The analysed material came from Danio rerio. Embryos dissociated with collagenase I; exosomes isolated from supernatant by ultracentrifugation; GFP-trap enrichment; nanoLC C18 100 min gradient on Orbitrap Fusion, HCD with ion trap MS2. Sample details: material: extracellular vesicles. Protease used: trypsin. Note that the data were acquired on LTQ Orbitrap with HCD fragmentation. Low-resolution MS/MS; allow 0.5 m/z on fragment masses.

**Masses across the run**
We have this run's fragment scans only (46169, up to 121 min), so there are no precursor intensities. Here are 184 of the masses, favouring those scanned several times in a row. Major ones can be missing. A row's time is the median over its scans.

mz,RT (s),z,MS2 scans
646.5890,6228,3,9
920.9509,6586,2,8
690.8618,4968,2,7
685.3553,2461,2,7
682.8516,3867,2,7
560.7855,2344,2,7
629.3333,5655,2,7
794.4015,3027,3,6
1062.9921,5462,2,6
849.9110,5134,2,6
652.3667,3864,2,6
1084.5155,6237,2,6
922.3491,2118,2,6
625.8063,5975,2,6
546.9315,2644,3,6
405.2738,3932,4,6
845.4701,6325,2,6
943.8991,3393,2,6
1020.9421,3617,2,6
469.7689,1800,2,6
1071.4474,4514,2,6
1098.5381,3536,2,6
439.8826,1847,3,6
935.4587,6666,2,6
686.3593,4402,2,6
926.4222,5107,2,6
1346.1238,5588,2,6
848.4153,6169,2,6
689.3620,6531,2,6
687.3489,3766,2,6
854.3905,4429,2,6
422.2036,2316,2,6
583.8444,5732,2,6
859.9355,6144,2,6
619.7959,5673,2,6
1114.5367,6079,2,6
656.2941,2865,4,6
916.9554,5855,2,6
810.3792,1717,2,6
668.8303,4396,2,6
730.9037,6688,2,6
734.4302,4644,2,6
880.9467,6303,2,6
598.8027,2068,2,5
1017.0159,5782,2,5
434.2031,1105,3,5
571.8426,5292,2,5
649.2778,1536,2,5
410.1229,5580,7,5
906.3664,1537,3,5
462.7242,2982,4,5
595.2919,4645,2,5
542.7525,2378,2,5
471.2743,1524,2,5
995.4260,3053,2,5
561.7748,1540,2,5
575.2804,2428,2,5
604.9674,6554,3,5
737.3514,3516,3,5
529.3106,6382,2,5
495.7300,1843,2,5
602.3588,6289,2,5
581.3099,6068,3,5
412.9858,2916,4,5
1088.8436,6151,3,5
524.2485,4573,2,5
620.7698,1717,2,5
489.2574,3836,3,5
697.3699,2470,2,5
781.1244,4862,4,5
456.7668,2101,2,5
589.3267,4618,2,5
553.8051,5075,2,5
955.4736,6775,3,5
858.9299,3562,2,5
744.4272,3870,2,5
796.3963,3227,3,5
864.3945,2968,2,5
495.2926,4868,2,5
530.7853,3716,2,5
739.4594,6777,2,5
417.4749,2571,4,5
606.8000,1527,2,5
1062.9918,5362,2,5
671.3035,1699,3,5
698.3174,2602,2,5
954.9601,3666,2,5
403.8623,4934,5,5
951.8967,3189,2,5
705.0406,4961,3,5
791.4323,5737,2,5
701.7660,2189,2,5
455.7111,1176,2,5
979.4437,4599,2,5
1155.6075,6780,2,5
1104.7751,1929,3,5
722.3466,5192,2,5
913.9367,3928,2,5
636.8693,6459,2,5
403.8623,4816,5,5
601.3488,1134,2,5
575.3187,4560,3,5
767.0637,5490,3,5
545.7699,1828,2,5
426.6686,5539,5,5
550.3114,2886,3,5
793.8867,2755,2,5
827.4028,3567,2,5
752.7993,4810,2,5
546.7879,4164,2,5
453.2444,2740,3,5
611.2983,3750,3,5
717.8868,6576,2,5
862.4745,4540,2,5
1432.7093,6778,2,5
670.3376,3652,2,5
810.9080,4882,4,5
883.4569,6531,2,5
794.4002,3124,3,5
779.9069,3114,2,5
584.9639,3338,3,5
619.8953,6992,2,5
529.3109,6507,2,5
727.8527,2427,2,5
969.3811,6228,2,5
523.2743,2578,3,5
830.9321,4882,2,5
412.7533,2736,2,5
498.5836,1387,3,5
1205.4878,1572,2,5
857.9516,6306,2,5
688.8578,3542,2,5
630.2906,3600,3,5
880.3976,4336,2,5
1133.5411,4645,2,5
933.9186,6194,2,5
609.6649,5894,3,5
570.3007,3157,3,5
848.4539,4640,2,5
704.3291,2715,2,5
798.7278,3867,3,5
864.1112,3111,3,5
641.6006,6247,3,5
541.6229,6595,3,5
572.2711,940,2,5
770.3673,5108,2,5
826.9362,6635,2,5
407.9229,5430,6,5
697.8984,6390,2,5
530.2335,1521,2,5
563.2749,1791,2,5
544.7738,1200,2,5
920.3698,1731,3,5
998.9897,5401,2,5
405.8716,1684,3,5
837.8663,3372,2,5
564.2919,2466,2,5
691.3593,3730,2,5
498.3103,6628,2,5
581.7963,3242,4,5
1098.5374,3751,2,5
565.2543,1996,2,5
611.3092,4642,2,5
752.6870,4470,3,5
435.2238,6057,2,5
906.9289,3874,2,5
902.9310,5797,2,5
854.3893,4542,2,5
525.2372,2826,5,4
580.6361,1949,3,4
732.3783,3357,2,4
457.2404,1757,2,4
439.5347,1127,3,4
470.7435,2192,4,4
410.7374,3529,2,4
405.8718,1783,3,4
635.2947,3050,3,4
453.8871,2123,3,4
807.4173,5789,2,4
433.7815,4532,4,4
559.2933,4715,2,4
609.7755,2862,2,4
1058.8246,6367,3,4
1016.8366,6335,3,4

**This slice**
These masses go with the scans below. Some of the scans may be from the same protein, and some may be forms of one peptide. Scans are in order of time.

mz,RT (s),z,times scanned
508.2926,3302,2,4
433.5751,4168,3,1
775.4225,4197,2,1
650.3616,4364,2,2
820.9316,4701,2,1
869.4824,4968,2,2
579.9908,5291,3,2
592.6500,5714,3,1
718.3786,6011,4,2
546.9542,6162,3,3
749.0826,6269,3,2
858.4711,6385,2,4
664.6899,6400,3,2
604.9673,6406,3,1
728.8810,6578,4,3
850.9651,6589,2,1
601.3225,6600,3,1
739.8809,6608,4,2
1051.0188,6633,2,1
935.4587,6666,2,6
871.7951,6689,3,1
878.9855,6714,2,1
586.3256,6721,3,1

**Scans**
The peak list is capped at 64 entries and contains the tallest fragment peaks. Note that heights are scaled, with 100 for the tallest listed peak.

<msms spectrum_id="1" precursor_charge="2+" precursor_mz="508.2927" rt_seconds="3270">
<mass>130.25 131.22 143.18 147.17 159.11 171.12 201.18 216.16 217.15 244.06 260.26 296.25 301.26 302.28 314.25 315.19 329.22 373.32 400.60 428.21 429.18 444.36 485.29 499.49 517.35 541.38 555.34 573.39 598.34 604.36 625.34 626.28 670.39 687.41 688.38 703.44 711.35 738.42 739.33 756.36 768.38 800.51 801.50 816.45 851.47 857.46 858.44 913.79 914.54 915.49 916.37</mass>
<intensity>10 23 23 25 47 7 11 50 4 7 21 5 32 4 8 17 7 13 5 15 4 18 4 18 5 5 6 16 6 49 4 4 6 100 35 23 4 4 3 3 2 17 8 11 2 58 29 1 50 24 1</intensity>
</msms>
Ranked matches: {"TGGINEALLK": "firm, 99%"}
Fragment matches: y1 at 147.17; y2 at 260.26; y3 at 373.32; y4 at 444.36; y5 at 573.39; y6 at 687.41; y7 at 800.51; y8 at 857.46; y9 at 914.54; b2 at 159.11; b3 at 216.16; b4 at 329.22; b8 at 756.36; y6-NH3 at 670.39; b7-H2O at 625.34; b7-NH3 at 626.28; b8-H2O at 738.42; b9-H2O at 851.47; a2 at 131.22; a4 at 301.26; p-H2O++ at 499.49; y6 iso1 at 688.38; y7 iso1 at 801.50; y8 iso1 at 858.44; y9 iso1 at 915.49

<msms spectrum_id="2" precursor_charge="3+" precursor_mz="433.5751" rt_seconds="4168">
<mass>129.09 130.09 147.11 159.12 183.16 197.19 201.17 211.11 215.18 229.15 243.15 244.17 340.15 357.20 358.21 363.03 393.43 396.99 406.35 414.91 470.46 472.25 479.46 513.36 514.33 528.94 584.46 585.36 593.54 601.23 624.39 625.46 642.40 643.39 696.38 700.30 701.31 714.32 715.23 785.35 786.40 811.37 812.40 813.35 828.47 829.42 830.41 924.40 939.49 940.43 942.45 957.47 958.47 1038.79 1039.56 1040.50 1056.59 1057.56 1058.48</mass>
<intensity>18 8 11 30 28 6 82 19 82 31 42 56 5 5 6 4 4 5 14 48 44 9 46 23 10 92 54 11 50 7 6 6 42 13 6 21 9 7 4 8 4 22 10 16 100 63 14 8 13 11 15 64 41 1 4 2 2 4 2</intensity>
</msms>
Ranked matches: {"LEVEWERLPK": "firm, 99%"}
Fragment matches: y1 at 147.11; y2 at 244.17; y3 at 357.20; y4 at 513.36; y5 at 642.40; y6 at 828.47; y6++ at 414.91; y7 at 957.47; y7++ at 479.46; y8 at 1056.59; y8++ at 528.94; y9++ at 593.54; b2 at 243.15; b6 at 786.40; b7 at 942.45; y1-H2O at 129.09; y3-NH3 at 340.15; y5-H2O at 624.39; y7-H2O at 939.49; y8-NH3 at 1039.56; b7-H2O at 924.40; a2 at 215.18; imm(W) at 159.12; y4 iso1 at 514.33; y5 iso1 at 643.39; y6 iso1 at 829.42; y7 iso1 at 958.47; y8-NH3 iso1 at 1040.50

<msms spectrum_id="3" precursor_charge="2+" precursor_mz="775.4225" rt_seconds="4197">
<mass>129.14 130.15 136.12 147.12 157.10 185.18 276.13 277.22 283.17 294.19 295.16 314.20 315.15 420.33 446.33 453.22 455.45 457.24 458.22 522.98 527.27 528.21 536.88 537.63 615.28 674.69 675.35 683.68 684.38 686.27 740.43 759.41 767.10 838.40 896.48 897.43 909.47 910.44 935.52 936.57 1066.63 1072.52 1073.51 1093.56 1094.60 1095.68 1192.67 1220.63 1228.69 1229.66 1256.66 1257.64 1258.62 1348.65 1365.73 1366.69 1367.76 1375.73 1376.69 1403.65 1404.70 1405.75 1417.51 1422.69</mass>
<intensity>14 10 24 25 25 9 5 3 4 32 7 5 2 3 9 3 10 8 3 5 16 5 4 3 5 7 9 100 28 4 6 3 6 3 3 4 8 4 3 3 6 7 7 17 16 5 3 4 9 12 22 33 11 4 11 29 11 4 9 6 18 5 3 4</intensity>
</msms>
Ranked matches: {"ALPTDRPLASAYFK": "firm, 99%"}
Fragment matches: y1 at 147.12; y2 at 294.19; y3 at 457.24; y5 at 615.28; y6 at 686.27; y8 at 896.48; y9++ at 527.27; y12 at 1365.73; y12++ at 683.68; b2 at 185.18; b9 at 935.52; b11 at 1093.56; b12 at 1256.66; b13 at 1403.65; y1-H2O at 129.14; y2-H2O at 276.13; y12-NH3 at 1348.65; a2 at 157.10; a12 at 1228.69; a13 at 1375.73; imm(Y) at 136.12; y3 iso1 at 458.22

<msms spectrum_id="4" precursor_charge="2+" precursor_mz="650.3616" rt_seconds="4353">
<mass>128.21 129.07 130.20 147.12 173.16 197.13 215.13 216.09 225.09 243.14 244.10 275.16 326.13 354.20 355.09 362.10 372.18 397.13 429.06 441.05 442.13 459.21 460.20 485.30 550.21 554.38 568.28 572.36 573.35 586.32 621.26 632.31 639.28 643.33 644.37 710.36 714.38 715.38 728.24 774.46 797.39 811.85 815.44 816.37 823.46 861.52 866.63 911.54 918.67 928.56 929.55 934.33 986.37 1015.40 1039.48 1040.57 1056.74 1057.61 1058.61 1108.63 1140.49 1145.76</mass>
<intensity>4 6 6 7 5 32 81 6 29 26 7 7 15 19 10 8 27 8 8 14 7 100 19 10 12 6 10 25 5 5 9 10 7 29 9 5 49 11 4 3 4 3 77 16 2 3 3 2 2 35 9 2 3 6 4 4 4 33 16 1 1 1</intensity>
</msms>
Ranked matches: {"EIELTAALPSQK": "firm, 99%"}
Fragment matches: y1 at 147.12; y2 at 275.16; y3 at 362.10; y4 at 459.21; y5 at 572.36; y6 at 643.33; y7 at 714.38; y8 at 815.44; y9 at 928.56; y10 at 1057.61; b2 at 243.14; b3 at 372.18; b4 at 485.30; b5 at 586.32; b7 at 728.24; y1-H2O at 129.07; y5-H2O at 554.38; y8-H2O at 797.39; y9-NH3 at 911.54; b2-H2O at 225.09; b3-H2O at 354.20; b5-H2O at 568.28; b6-H2O at 639.28; b7-H2O at 710.36; b8-H2O at 823.46; a2 at 215.13; y4 iso1 at 460.20; y5 iso1 at 573.35; y6 iso1 at 644.37; y7 iso1 at 715.38; y8 iso1 at 816.37; y9 iso1 at 929.55; y10 iso1 at 1058.61

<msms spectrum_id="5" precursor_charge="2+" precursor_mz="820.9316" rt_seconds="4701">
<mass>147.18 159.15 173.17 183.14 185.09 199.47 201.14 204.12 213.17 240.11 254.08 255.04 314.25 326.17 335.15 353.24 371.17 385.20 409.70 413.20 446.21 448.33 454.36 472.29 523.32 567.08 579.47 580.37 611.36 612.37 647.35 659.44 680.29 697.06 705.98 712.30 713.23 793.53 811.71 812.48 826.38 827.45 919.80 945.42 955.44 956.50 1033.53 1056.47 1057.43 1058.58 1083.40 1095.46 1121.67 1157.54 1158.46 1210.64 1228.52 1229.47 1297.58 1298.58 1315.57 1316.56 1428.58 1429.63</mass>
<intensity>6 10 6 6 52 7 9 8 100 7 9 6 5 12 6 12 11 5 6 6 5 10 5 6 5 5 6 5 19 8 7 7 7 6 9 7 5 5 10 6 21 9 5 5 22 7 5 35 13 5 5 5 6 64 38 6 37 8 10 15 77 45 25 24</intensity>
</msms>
Ranked matches: {"VLISATTENTYLM[Carbamidomethyl]K": "fair, 65%", "VLISATTENTYLMK[Carbamidomethyl]": "speculative, 5%"}
Positional isomers that this scan does not fully resolve.
Fragment matches (top candidate): y1 at 147.18; y2 at 335.15; y3 at 448.33; y4 at 611.36; y5 at 712.30; y6 at 826.38; y7 at 955.44; y8 at 1056.47; y9 at 1157.54; y9++ at 579.47; y10 at 1228.52; y11 at 1315.57; y12 at 1428.58; b2 at 213.17; b3 at 326.17; b4 at 413.20; y10-H2O at 1210.64; y11-H2O at 1297.58; y11-NH3 at 1298.58; y12-H2O++ at 705.98; a2 at 185.09; a4 at 385.20; p-H2O++ at 811.71; y4 iso1 at 612.37; y6 iso1 at 827.45; y7 iso1 at 956.50; y8 iso1 at 1057.43; y9 iso1 at 1158.46; y10 iso1 at 1229.47; y11 iso1 at 1316.56; y12 iso1 at 1429.63

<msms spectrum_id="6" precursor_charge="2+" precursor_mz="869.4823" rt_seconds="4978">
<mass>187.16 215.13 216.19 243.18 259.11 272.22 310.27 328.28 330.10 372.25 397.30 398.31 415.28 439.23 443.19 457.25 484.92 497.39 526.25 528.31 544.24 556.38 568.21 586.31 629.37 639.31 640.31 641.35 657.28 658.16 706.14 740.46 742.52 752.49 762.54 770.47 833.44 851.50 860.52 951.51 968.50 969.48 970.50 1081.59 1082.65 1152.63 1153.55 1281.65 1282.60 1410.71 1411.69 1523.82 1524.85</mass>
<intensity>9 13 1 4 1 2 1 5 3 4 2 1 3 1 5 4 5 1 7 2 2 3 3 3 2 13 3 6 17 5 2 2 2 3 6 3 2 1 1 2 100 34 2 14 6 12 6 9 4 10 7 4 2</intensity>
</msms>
Ranked matches: {"TIIEEAIPMVSGPKPR": "firm, 99%"}
Fragment matches: y2 at 272.22; y4 at 497.39; y6 at 641.35; y7 at 740.46; y9 at 968.50; y9++ at 484.92; y10 at 1081.59; y11 at 1152.63; y12 at 1281.65; y13 at 1410.71; y14 at 1523.82; y14++ at 762.54; b2 at 215.13; b3 at 328.28; b4 at 457.25; b5 at 586.31; b6 at 657.28; b7 at 770.47; y9-NH3 at 951.51; b4-H2O at 439.23; b5-H2O at 568.21; b6-H2O at 639.31; b7-H2O at 752.49; a2 at 187.16; a6 at 629.37; b6 iso1 at 658.16; y9 iso1 at 969.48; y10 iso1 at 1082.65; y11 iso1 at 1153.55; y12 iso1 at 1282.60; y13 iso1 at 1411.69; y14 iso1 at 1524.85

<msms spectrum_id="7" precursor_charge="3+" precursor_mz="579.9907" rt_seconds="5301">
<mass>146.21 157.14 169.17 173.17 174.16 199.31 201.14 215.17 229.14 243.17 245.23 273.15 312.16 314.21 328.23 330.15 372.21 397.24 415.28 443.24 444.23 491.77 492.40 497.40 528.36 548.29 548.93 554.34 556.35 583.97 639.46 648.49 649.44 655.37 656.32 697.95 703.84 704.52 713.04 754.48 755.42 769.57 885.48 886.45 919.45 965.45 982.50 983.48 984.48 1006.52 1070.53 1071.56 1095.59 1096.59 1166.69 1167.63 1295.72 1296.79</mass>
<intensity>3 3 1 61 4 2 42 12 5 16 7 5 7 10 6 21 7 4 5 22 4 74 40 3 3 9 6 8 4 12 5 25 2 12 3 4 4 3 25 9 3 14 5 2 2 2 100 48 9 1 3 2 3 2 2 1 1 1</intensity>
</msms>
Ranked matches: {"SIIEEAIPMVTGPKPR": "firm, 99%"}
Fragment matches: y4 at 497.40; y5 at 554.34; y6 at 655.37; y7 at 754.48; y8 at 885.48; y9 at 982.50; y9++ at 491.77; y10 at 1095.59; y10++ at 548.29; y11 at 1166.69; y12 at 1295.72; y12++ at 648.49; y13++ at 713.04; y14++ at 769.57; b2 at 201.14; b3 at 314.21; y1-H2O at 157.14; y12-H2O++ at 639.46; y13-H2O++ at 703.84; a2 at 173.17; a4 at 415.28; b4 or y8++ at 443.24; y11++ or b11-H2O++ at 583.97; y6 iso1 at 656.32; y7 iso1 at 755.42; y8 iso1 at 886.45; y9 iso1 at 983.48; y10 iso1 at 1096.59; y11 iso1 at 1167.63; y12 iso1 at 1296.79

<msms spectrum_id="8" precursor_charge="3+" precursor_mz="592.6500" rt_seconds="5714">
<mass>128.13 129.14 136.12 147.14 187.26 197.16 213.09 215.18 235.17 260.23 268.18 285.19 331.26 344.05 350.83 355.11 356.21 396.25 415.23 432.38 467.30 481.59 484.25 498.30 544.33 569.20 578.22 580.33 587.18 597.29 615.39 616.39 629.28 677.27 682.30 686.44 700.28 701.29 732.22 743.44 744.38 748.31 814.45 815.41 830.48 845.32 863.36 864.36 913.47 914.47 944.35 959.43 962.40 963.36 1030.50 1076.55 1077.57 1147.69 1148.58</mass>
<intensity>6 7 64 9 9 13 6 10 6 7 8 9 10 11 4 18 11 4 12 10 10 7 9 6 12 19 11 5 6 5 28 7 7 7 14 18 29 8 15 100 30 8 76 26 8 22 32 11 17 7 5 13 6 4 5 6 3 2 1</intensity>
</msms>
Ranked matches: {"ITAPDMAYVAGAANVAIK": "firm, 99%"}
Fragment matches: y1 at 147.14; y2 at 260.23; y3 at 331.26; y5 at 544.33; y6 at 615.39; y7 at 686.44; y8 at 743.44; y9 at 814.45; y10 at 913.47; y11 at 1076.55; y12 at 1147.69; b2 at 215.18; b5 at 498.30; b6 at 629.28; b7 at 700.28; b8 at 863.36; b8++ at 432.38; b9 at 962.40; y1-H2O at 129.14; y6-H2O at 597.29; b2-H2O at 197.16; b3-H2O at 268.18; b7-H2O at 682.30; b8-H2O at 845.32; b9-H2O at 944.35; imm(Y) at 136.12; y6 iso1 at 616.39; b7 iso1 at 701.29; y8 iso1 at 744.38; b8 iso1 at 864.36; y10 iso1 at 914.47; b9 iso1 at 963.36; y11 iso1 at 1077.57; y12 iso1 at 1148.58

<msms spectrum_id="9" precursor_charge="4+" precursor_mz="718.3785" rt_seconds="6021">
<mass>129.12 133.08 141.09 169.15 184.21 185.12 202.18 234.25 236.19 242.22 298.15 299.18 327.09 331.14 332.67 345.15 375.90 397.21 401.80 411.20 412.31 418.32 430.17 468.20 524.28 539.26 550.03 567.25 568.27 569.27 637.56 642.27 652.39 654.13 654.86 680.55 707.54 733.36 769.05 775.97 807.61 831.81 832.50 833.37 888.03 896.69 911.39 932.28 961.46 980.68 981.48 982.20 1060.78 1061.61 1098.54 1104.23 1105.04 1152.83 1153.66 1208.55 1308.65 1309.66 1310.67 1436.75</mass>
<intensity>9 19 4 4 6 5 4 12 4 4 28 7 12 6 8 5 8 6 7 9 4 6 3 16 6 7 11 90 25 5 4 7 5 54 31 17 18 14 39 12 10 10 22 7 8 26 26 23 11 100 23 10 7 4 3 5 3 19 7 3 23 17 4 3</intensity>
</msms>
Ranked matches: {"HC[Carbamidomethyl]VAVPSC[Carbamidomethyl]PAELLKPIHEITAEAISK": "firm, 99%"}
Fragment matches: y2 at 234.25; y4 at 418.32; y8 at 832.50; y9 at 961.46; y10 at 1098.54; y10++ at 550.03; y12 at 1308.65; y12++ at 654.86; y13 at 1436.75; y15++ at 831.81; y16++ at 896.69; y17++ at 932.28; y18++ at 980.68; y18+++ at 654.13; y19++ at 1060.78; y19+++ at 707.54; y20++ at 1104.23; y21++ at 1152.83; y21+++ at 769.05; b2 at 298.15; b3 at 397.21; b4 at 468.20; b5 at 567.25; b6++ at 332.67; b8 at 911.39; b11 at 1208.55; b18+++ at 680.55; y1-H2O at 129.12; b7-H2O at 733.36; a5 at 539.26; b5 iso1 at 568.27; y8 iso1 at 833.37; y12 iso1 at 1309.66

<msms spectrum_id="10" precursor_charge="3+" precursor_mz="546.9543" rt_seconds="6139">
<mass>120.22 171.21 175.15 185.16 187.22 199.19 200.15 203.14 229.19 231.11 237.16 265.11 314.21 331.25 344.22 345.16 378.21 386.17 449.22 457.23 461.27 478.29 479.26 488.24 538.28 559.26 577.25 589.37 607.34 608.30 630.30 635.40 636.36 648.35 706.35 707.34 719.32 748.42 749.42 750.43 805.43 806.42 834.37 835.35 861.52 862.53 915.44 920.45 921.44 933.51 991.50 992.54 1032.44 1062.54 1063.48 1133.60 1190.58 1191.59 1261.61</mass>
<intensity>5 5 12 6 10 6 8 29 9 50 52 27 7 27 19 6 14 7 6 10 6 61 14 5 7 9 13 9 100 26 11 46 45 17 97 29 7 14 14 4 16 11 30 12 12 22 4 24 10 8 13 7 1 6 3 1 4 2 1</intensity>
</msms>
Ranked matches: {"TYLAGAAADVVEFGVR": "firm, 99%"}
Fragment matches: y1 at 175.15; y3 at 331.25; y4 at 478.29; y5 at 607.34; y6 at 706.35; y7 at 805.43; y8 at 920.45; y9 at 991.50; y10 at 1062.54; y11 at 1133.60; y12 at 1190.58; y13 at 1261.61; b2 at 265.11; b3 at 378.21; b4 at 449.22; b6 at 577.25; b7 at 648.35; b8 at 719.32; b9 at 834.37; b10 at 933.51; b11 at 1032.44; y3-NH3 at 314.21; y5-H2O at 589.37; b5-H2O at 488.24; b6-H2O at 559.26; b7-H2O at 630.30; b10-H2O at 915.44; a2 at 237.16; imm(F) at 120.22; y4 iso1 at 479.26; y5 iso1 at 608.30; y6 iso1 at 707.34; b9 iso1 at 835.35; y8 iso1 at 921.44; y9 iso1 at 992.54; y10 iso1 at 1063.48; y12 iso1 at 1191.59

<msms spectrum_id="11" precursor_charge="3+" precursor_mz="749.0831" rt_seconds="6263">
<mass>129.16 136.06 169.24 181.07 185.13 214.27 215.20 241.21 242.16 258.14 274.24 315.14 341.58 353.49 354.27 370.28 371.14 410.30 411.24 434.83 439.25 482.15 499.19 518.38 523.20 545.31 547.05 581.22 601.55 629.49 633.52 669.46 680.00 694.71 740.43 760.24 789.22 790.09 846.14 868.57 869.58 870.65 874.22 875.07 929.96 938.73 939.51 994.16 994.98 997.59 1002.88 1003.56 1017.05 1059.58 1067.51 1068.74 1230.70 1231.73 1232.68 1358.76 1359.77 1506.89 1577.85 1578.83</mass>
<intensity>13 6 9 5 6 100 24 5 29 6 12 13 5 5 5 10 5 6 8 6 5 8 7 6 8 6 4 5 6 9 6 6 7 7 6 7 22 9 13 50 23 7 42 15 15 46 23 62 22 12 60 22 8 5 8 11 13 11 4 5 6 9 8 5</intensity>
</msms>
Ranked matches: {"[Carbamidomethyl]-ALQEGIAFQYAKPLLAAEVR": "fair, 80%"}
Fragment matches: y2 at 274.24; y5 at 545.31; y8 at 868.57; y8++ at 434.83; y11 at 1230.70; y12 at 1358.76; y12++ at 680.00; y14++ at 789.22; y16++ at 874.22; y17++ at 938.73; y18++ at 1002.88; y19++ at 1059.58; b1 at 129.16; b2 at 242.16; b3 at 370.28; b4 at 499.19; b6 at 669.46; b7 at 740.43; b9-H2O at 997.59; b12-H2O at 1359.77; a2 at 214.27; y17-NH3++ or y17-H2O++ at 929.96; imm(Y) at 136.06; y8 iso1 at 869.58; y11 iso1 at 1231.73

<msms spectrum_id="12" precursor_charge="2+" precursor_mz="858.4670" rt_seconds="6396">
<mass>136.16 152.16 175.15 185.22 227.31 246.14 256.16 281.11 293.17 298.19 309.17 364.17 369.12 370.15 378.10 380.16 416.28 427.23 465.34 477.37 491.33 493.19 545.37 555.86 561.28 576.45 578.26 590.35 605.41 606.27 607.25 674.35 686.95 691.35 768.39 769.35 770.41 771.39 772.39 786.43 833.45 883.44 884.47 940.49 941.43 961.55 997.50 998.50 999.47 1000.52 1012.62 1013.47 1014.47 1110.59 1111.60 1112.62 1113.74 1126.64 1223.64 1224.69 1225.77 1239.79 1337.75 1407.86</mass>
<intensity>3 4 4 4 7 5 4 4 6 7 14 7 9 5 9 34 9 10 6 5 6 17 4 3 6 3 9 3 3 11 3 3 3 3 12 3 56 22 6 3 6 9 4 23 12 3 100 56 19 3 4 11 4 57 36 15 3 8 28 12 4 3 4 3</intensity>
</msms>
Ranked matches: unidentified

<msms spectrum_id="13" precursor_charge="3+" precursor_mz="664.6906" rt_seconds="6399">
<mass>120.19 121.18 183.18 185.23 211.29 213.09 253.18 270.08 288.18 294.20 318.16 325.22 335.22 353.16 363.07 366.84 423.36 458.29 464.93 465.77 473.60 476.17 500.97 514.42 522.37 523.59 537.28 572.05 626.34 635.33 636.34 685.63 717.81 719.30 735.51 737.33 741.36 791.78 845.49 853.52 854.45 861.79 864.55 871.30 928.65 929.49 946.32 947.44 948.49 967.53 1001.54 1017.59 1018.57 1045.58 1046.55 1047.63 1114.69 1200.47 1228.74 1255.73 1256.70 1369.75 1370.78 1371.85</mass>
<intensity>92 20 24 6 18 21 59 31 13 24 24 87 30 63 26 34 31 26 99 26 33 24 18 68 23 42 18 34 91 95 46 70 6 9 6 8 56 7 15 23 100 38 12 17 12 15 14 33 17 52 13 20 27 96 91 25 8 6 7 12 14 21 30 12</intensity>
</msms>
Ranked matches: {"RDIHLPITVPINPDGTFS": "firm, 99%"}
Fragment matches: y2 at 253.18; y7 at 737.33; y9 at 947.44; b4 at 522.37; b5 at 635.33; b5++ at 318.16; b6++ at 366.84; b7 at 845.49; b7++ at 423.36; b9 at 1045.58; b9++ at 523.59; b10++ at 572.05; b11 at 1255.73; b12 at 1369.75; b12++ at 685.63; b14++ at 791.78; y7-H2O at 719.30; b8-NH3 at 929.49; b9-H2O++ at 514.42; a10 at 1114.69; imm(F) at 120.19; b5 iso1 at 636.34; y9 iso1 at 948.49

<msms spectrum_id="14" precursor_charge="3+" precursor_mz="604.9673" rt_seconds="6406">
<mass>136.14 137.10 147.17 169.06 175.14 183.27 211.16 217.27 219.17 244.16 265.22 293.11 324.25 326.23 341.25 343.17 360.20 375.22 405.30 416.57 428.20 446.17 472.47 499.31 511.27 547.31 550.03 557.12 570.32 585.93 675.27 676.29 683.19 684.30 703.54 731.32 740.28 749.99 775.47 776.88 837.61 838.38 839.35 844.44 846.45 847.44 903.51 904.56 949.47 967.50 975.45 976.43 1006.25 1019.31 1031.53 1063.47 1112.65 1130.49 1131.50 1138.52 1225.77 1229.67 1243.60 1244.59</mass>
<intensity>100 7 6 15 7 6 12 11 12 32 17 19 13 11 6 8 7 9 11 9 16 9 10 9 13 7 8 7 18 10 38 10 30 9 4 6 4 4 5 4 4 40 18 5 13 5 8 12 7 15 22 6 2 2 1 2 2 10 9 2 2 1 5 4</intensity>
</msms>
Ranked matches: {"LMDPLLYEYAGTW[Oxidation]PK": "fair, 75%"}
Fragment matches: y1 at 147.17; y2 at 244.16; y3 at 446.17; y4 at 547.31; y6 at 675.27; y7 at 838.38; y8 at 967.50; y9 at 1130.49; y10 at 1243.60; b3 at 360.20; b5 at 570.32; b7 at 846.45; b8 at 975.45; b9 at 1138.52; y3-H2O at 428.20; y8-H2O at 949.47; imm(Y) at 136.14; y6 iso1 at 676.29; y7 iso1 at 839.35; b7 iso1 at 847.44; b8 iso1 at 976.43; y9 iso1 at 1131.50; y10 iso1 at 1244.59

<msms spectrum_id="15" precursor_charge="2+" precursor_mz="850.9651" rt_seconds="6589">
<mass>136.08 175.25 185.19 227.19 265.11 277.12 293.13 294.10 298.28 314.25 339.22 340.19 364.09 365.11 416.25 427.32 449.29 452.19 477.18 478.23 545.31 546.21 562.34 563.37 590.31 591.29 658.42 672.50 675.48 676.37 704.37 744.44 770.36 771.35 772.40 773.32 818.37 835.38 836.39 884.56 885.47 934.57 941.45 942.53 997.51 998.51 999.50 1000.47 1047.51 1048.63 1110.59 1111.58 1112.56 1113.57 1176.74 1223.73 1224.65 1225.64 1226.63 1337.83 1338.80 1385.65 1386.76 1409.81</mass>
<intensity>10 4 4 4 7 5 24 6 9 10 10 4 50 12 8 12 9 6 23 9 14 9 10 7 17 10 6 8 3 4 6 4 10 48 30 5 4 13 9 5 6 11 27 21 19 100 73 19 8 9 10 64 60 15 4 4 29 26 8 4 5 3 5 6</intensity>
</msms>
Ranked matches: {"YEALLLGGLPQ[Deamidated]EGLAR": "firm, 98%"}
Fragment matches: y1 at 175.25; y4 at 416.25; y5 at 545.31; y7 at 771.35; y8 at 884.56; y9 at 941.45; y10 at 998.51; y11 at 1111.58; y12 at 1224.65; y13 at 1337.83; b2 at 293.13; b3 at 364.09; b4 at 477.18; b5 at 590.31; a2 at 265.11; a4 at 449.29; a5 at 562.34; a6 at 675.48; b3 iso1 at 365.11; b4 iso1 at 478.23; y7 iso1 at 772.40; y10 iso1 at 999.50; y12 iso1 at 1225.64

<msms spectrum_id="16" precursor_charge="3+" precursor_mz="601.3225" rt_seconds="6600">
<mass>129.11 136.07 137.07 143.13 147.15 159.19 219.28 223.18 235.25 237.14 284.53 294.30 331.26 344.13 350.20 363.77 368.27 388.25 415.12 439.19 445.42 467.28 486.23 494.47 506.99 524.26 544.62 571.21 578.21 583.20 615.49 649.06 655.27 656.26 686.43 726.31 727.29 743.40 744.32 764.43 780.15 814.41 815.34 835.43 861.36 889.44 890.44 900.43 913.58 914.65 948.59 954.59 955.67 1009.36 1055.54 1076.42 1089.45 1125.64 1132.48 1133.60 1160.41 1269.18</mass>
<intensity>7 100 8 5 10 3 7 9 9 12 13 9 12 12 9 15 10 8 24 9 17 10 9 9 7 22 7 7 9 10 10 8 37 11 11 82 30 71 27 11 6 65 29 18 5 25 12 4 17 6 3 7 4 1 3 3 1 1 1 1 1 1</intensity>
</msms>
Compared with scan 8, this peptide measures about 26.02 Da heavier. The peaks in common include scan 8's y1, y3, y6, y7, y8, y9 and y10. Shifted by that mass, divided by the ion's charge: that scan's b5 to 524.26, b6 to 655.27, b7 to 726.31, b8 to 889.44, b8++ to 445.42.
Ranked matches: {"[Delta:H(2)C(2)]-ITAPDMAYVAGAANVAIK": "good, 90%"}
Fragment matches: y1 at 147.15; y3 at 331.26; y6 at 615.49; y7 at 686.43; y8 at 743.40; y9 at 814.41; y10 at 913.58; b5 at 524.26; b6 at 655.27; b7 at 726.31; b8 at 889.44; b8++ at 445.42; y1-H2O at 129.11; b2-H2O at 223.18; a8 at 861.36; b9-H2O++ or b9-NH3++ at 486.23; imm(Y) at 136.07; b6 iso1 at 656.26; b7 iso1 at 727.29; y8 iso1 at 744.32; y9 iso1 at 815.34; b8 iso1 at 890.44; y10 iso1 at 914.65

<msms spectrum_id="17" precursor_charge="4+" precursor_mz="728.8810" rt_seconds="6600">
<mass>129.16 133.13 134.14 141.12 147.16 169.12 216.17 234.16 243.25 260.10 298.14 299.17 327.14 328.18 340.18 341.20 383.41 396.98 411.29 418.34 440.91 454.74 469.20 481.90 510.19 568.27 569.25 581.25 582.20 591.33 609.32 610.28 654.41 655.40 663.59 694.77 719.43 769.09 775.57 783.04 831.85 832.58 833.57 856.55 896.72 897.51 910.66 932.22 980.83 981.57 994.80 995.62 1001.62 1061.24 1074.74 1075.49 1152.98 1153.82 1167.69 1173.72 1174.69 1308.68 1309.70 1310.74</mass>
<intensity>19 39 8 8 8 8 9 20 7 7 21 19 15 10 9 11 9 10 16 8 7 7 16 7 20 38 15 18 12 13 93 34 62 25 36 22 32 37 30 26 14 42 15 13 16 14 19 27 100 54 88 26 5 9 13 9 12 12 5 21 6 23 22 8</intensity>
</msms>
Relative to scan 9, this peptide measures about 42.01 Da heavier. The peaks in common include that scan's y8, y12, y16++, y17++, y18++, y18+++, y21++ and y21+++. Moved by the same mass: scan 9's b2 to 340.18, b4 to 510.19, b5 to 609.32.
Ranked matches: {"[Acetyl]-HC[Carbamidomethyl]VAVPSC[Carbamidomethyl]PAELLKPIHEITAEAISK": "fair, 70%"}
Fragment matches: y1 at 147.16; y2 at 234.16; y4 at 418.34; y7 at 719.43; y8 at 832.58; y12 at 1308.68; y14++ at 775.57; y16++ at 896.72; y17++ at 932.22; y18++ at 980.83; y18+++ at 654.41; y21++ at 1152.98; y21+++ at 769.09; b2 at 340.18; b4 at 510.19; b5 at 609.32; b15+++ at 568.27; y1-H2O at 129.16; y2-H2O at 216.17; b5-H2O at 591.33; a3 at 411.29; b5 iso1 at 610.28; y8 iso1 at 833.57; y12 iso1 at 1309.70

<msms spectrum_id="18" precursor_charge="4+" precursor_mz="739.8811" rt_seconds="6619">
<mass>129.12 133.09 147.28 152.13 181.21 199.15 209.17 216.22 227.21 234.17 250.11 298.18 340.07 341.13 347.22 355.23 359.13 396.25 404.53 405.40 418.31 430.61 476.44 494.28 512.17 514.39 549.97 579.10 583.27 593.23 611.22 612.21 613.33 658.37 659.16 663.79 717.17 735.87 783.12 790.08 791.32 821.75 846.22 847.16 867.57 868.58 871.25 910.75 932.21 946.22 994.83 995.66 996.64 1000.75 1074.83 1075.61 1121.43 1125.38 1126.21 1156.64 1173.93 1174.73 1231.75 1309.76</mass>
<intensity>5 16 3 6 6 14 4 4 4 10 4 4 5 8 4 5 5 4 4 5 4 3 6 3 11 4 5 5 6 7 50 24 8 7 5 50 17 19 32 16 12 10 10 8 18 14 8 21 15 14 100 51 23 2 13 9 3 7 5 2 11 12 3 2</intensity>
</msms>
Ranked matches: {"[Acetyl]-HC[Carbamidomethyl]TAVPTC[Carbamidomethyl]PAELLRPIHEIATEAISK": "good, 85%"}
Fragment matches: y1 at 147.28; y2 at 234.17; y3 at 347.22; y4 at 418.31; y10++ at 549.97; y15++ at 846.22; y16++ at 910.75; y17++ at 946.22; y18++ at 994.83; y18+++ at 663.79; y19++ at 1074.83; y20++ at 1125.38; y21++ at 1173.93; y21+++ at 783.12; b2 at 340.07; b4 at 512.17; b5 at 611.22; b7++ at 405.40; y1-H2O at 129.12; y2-H2O at 216.22; b4-H2O at 494.28; b5-H2O at 593.23; a1 at 152.13; a5 at 583.27; b5 iso1 at 612.21

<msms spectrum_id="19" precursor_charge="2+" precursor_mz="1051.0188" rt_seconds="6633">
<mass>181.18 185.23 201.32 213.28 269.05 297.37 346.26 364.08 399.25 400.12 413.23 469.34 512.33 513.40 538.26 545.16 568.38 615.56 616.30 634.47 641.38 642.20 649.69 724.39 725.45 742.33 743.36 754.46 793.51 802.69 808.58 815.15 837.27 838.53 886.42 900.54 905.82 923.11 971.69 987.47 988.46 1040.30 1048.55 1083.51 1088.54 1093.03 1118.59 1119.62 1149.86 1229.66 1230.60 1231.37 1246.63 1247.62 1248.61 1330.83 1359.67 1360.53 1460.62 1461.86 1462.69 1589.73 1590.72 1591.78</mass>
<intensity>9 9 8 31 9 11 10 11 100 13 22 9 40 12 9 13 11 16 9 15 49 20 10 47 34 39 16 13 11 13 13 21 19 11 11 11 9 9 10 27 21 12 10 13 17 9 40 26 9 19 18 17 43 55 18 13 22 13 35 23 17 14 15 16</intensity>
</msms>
Ranked matches: {"[Delta:H(2)C(2)]-VSADLETIQMTASLAMHEK": "good, 90%"}
Fragment matches: y3 at 413.23; y8 at 886.42; y9 at 987.47; y10 at 1118.59; y11 at 1246.63; y12 at 1359.67; y13 at 1460.62; y14 at 1589.73; b2 at 213.28; b4 at 399.25; b5 at 512.33; b6 at 641.38; b7 at 742.33; b7-H2O at 724.39; a2 at 185.23; b4 iso1 at 400.12; b5 iso1 at 513.40; b6 iso1 at 642.20; b7 iso1 at 743.36; y9 iso1 at 988.46; y10 iso1 at 1119.62; y12 iso1 at 1360.53; y14 iso1 at 1590.72

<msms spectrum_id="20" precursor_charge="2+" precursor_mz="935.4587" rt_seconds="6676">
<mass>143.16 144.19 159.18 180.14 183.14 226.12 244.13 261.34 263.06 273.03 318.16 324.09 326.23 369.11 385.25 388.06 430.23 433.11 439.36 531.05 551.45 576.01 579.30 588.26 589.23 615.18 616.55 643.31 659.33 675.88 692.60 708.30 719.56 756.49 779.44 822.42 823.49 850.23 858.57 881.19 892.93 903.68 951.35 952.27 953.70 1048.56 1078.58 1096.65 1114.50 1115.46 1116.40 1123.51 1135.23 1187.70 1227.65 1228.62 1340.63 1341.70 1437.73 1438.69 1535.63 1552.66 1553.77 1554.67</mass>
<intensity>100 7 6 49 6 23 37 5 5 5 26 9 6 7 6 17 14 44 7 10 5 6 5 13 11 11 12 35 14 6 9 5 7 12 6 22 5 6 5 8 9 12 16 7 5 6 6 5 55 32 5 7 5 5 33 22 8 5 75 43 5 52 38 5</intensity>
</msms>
Ranked matches: {"[Carbamidomethyl]-LM[Oxidation]DPLLYEYAGTWPK": "good, 90%"}
Fragment matches: y2 at 244.13; y3 at 430.23; y5 at 588.26; y6 at 659.33; y7 at 822.42; y8 at 951.35; y9 at 1114.50; y10 at 1227.65; y11 at 1340.63; y12 at 1437.73; y12++ at 719.56; y13 at 1552.66; b2 at 318.16; b3 at 433.11; b5 at 643.31; b6 at 756.49; b8 at 1048.56; y2-H2O at 226.12; a1 at 143.16; a5 at 615.18; imm(W) at 159.18; y7 iso1 at 823.49; y8 iso1 at 952.27; y9 iso1 at 1115.46; y10 iso1 at 1228.62; y11 iso1 at 1341.70; y12 iso1 at 1438.69; y13 iso1 at 1553.77

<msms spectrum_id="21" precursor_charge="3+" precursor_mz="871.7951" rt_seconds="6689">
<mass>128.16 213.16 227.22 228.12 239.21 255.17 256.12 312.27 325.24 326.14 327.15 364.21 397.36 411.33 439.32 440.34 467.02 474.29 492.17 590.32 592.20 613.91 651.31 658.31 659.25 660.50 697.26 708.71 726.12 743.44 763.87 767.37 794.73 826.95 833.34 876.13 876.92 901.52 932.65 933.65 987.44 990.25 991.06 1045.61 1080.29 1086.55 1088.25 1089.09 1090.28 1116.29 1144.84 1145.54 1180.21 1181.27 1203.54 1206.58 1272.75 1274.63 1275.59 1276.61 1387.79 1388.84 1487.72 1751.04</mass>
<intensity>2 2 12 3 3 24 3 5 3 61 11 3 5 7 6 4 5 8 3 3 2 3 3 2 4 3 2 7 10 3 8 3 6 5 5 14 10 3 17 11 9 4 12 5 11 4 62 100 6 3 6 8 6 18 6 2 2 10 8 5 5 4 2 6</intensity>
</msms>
Ranked matches: {"[Delta:H(2)C(2)]-VEALPVDLPEHIASASFETHAVVR": "good, 85%"}
Fragment matches: y9 at 1045.61; y11 at 1203.54; y12 at 1274.63; y13 at 1387.79; y16 at 1751.04; y16++ at 876.13; y17++ at 932.65; y18++ at 990.25; y20++ at 1088.25; y20+++ at 726.12; y21++ at 1144.84; y22++ at 1180.21; b2 at 255.17; b3 at 326.14; b4 at 439.32; b11++ at 613.91; a2 at 227.22; y12 iso1 at 1275.59; y13 iso1 at 1388.84

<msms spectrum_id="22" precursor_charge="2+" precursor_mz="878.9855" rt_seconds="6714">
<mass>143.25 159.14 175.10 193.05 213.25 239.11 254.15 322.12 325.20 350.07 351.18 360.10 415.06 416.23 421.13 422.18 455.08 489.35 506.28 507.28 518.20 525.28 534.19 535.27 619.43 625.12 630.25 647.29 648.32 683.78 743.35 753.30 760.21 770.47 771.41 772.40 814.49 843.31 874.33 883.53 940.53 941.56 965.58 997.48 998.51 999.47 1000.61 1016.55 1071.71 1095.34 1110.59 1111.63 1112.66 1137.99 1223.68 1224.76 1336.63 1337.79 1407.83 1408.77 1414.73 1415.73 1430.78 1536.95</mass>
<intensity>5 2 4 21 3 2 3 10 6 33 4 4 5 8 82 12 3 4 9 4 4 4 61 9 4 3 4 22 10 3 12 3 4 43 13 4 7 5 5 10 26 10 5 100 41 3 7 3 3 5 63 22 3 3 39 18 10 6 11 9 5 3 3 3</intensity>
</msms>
Compared with scan 15, the neutral mass is about 56.04 Da heavier. Shared peaks include that scan's y1 and y4. Moved by the same mass: that scan's y8 to 940.53 (y9 here), y9 to 997.48 (y10 here).
Ranked matches: {"[Carbamidomethyl]-YEALLLGGLPQEGLAR": "good, 85%"}
Fragment matches: y1 at 175.10; y4 at 416.23; y7 at 770.47; y8 at 883.53; y9 at 940.53; y10 at 997.48; y11 at 1110.59; y12 at 1223.68; y13 at 1336.63; y14 at 1407.83; y15 at 1536.95; b2 at 350.07; b3 at 421.13; b4 at 534.19; b5 at 647.29; b8 at 874.33; y7-NH3 at 753.30; b5-NH3 at 630.25; b6-NH3 at 743.35; a1 at 193.05; a2 at 322.12; a4 at 506.28; a5 at 619.43; b2 iso1 at 351.18; b3 iso1 at 422.18; b4 iso1 at 535.27; b5 iso1 at 648.32; y7 iso1 at 771.41; y9 iso1 at 941.56; y10 iso1 at 998.51; y11 iso1 at 1111.63; y12 iso1 at 1224.76; y13 iso1 at 1337.79; y14 iso1 at 1408.77

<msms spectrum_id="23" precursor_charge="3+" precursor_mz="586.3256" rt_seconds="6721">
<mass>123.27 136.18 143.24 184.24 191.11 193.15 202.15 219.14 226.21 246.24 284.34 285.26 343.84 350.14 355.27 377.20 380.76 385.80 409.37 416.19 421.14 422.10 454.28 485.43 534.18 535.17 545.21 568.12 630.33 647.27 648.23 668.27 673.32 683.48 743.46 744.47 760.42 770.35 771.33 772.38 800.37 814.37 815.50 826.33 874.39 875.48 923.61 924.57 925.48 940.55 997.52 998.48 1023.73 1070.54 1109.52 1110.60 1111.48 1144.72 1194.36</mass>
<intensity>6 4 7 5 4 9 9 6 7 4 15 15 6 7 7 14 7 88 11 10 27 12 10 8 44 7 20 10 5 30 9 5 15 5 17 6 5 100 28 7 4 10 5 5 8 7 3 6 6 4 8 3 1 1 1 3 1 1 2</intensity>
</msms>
The same neutral mass as scan 22, in a different charge state and at about the same time. Shared peaks include that scan's b4, b5, b8, y4, y7, y9, y10 and y11.
Ranked matches: {"[Carbamidomethyl]-YEALLLGGLPQEGLAR": "fair, 65%", "YE[Carbamidomethyl]ALLLGGLPQEGLAR": "speculative, 5%"}
Positional isomers that this scan does not fully resolve.
Fragment matches (top candidate): y2 at 246.24; y4 at 416.19; y5 at 545.21; y6 at 673.32; y7 at 770.35; y7++ at 385.80; y9 at 940.55; y10 at 997.52; y11 at 1110.60; b2 at 350.14; b3 at 421.14; b4 at 534.18; b5 at 647.27; b7++ at 409.37; b8 at 874.39; a1 at 193.15; b4 iso1 at 535.17; b5 iso1 at 648.23; y7 iso1 at 771.33; y10 iso1 at 998.48; y11 iso1 at 1111.48

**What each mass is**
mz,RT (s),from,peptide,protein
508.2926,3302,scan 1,TGGINEALLK,a variant or close relative of vtg1
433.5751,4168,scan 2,LEVEWERLPK,a variant or close relative of vtg1
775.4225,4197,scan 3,ALPTDRPLASAYFK,a variant or close relative of vtg1
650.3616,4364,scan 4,EIELTAALPSQK,a variant or close relative of vtg1
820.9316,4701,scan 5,VLISATTENTYLM[Carbamidomethyl]K (uncertain),"vtg1, if the peptide is right"
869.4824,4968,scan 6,TIIEEAIPMVSGPKPR,a variant or close relative of vtg1
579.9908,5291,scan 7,SIIEEAIPMVTGPKPR,a variant or close relative of vtg1
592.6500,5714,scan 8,ITAPDMAYVAGAANVAIK,a variant or close relative of vtg1
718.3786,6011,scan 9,HC[Carbamidomethyl]VAVPSC[Carbamidomethyl]PAELLKPIHEITAEAISK,a variant or close relative of vtg1
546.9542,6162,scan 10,TYLAGAAADVVEFGVR,a variant or close relative of vtg1
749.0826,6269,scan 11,[Carbamidomethyl]-ALQEGIAFQYAKPLLAAEVR (uncertain),"a variant or close relative of vtg1, if the peptide is right"
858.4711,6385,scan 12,unknown,-
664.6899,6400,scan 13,RDIHLPITVPINPDGTFS,a variant or close relative of vtg1
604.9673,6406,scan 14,LMDPLLYEYAGTW[Oxidation]PK (uncertain),"vtg1, if the peptide is right"
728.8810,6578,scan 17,[Acetyl]-HC[Carbamidomethyl]VAVPSC[Carbamidomethyl]PAELLKPIHEITAEAISK (uncertain),"a variant or close relative of vtg1, if the peptide is right"
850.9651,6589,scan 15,YEALLLGGLPQ[Deamidated]EGLAR,vtg1
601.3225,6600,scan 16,[Delta:H(2)C(2)]-ITAPDMAYVAGAANVAIK,a variant or close relative of vtg1
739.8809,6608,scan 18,[Acetyl]-HC[Carbamidomethyl]TAVPTC[Carbamidomethyl]PAELLRPIHEIATEAISK,a variant or close relative of vtg1
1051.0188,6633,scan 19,[Delta:H(2)C(2)]-VSADLETIQMTASLAMHEK,a variant or close relative of vtg1
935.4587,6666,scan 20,[Carbamidomethyl]-LM[Oxidation]DPLLYEYAGTWPK,vtg1
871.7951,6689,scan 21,[Delta:H(2)C(2)]-VEALPVDLPEHIASASFETHAVVR,a variant or close relative of vtg1
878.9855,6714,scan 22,[Carbamidomethyl]-YEALLLGGLPQEGLAR,vtg1
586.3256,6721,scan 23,[Carbamidomethyl]-YEALLLGGLPQEGLAR (uncertain),"vtg1, if the peptide is right"

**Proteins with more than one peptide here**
- Scans 1, 2, 3, 4, 6, 7, 8, 9, 10, 13, 15, 16, 18, 19, 20, 21 and 22: 15 peptides of Vitellogenin 1 (vtg1, Q1LWN2) or of its close relatives. Scans 5, 11, 14, 17 and 23 may belong here too.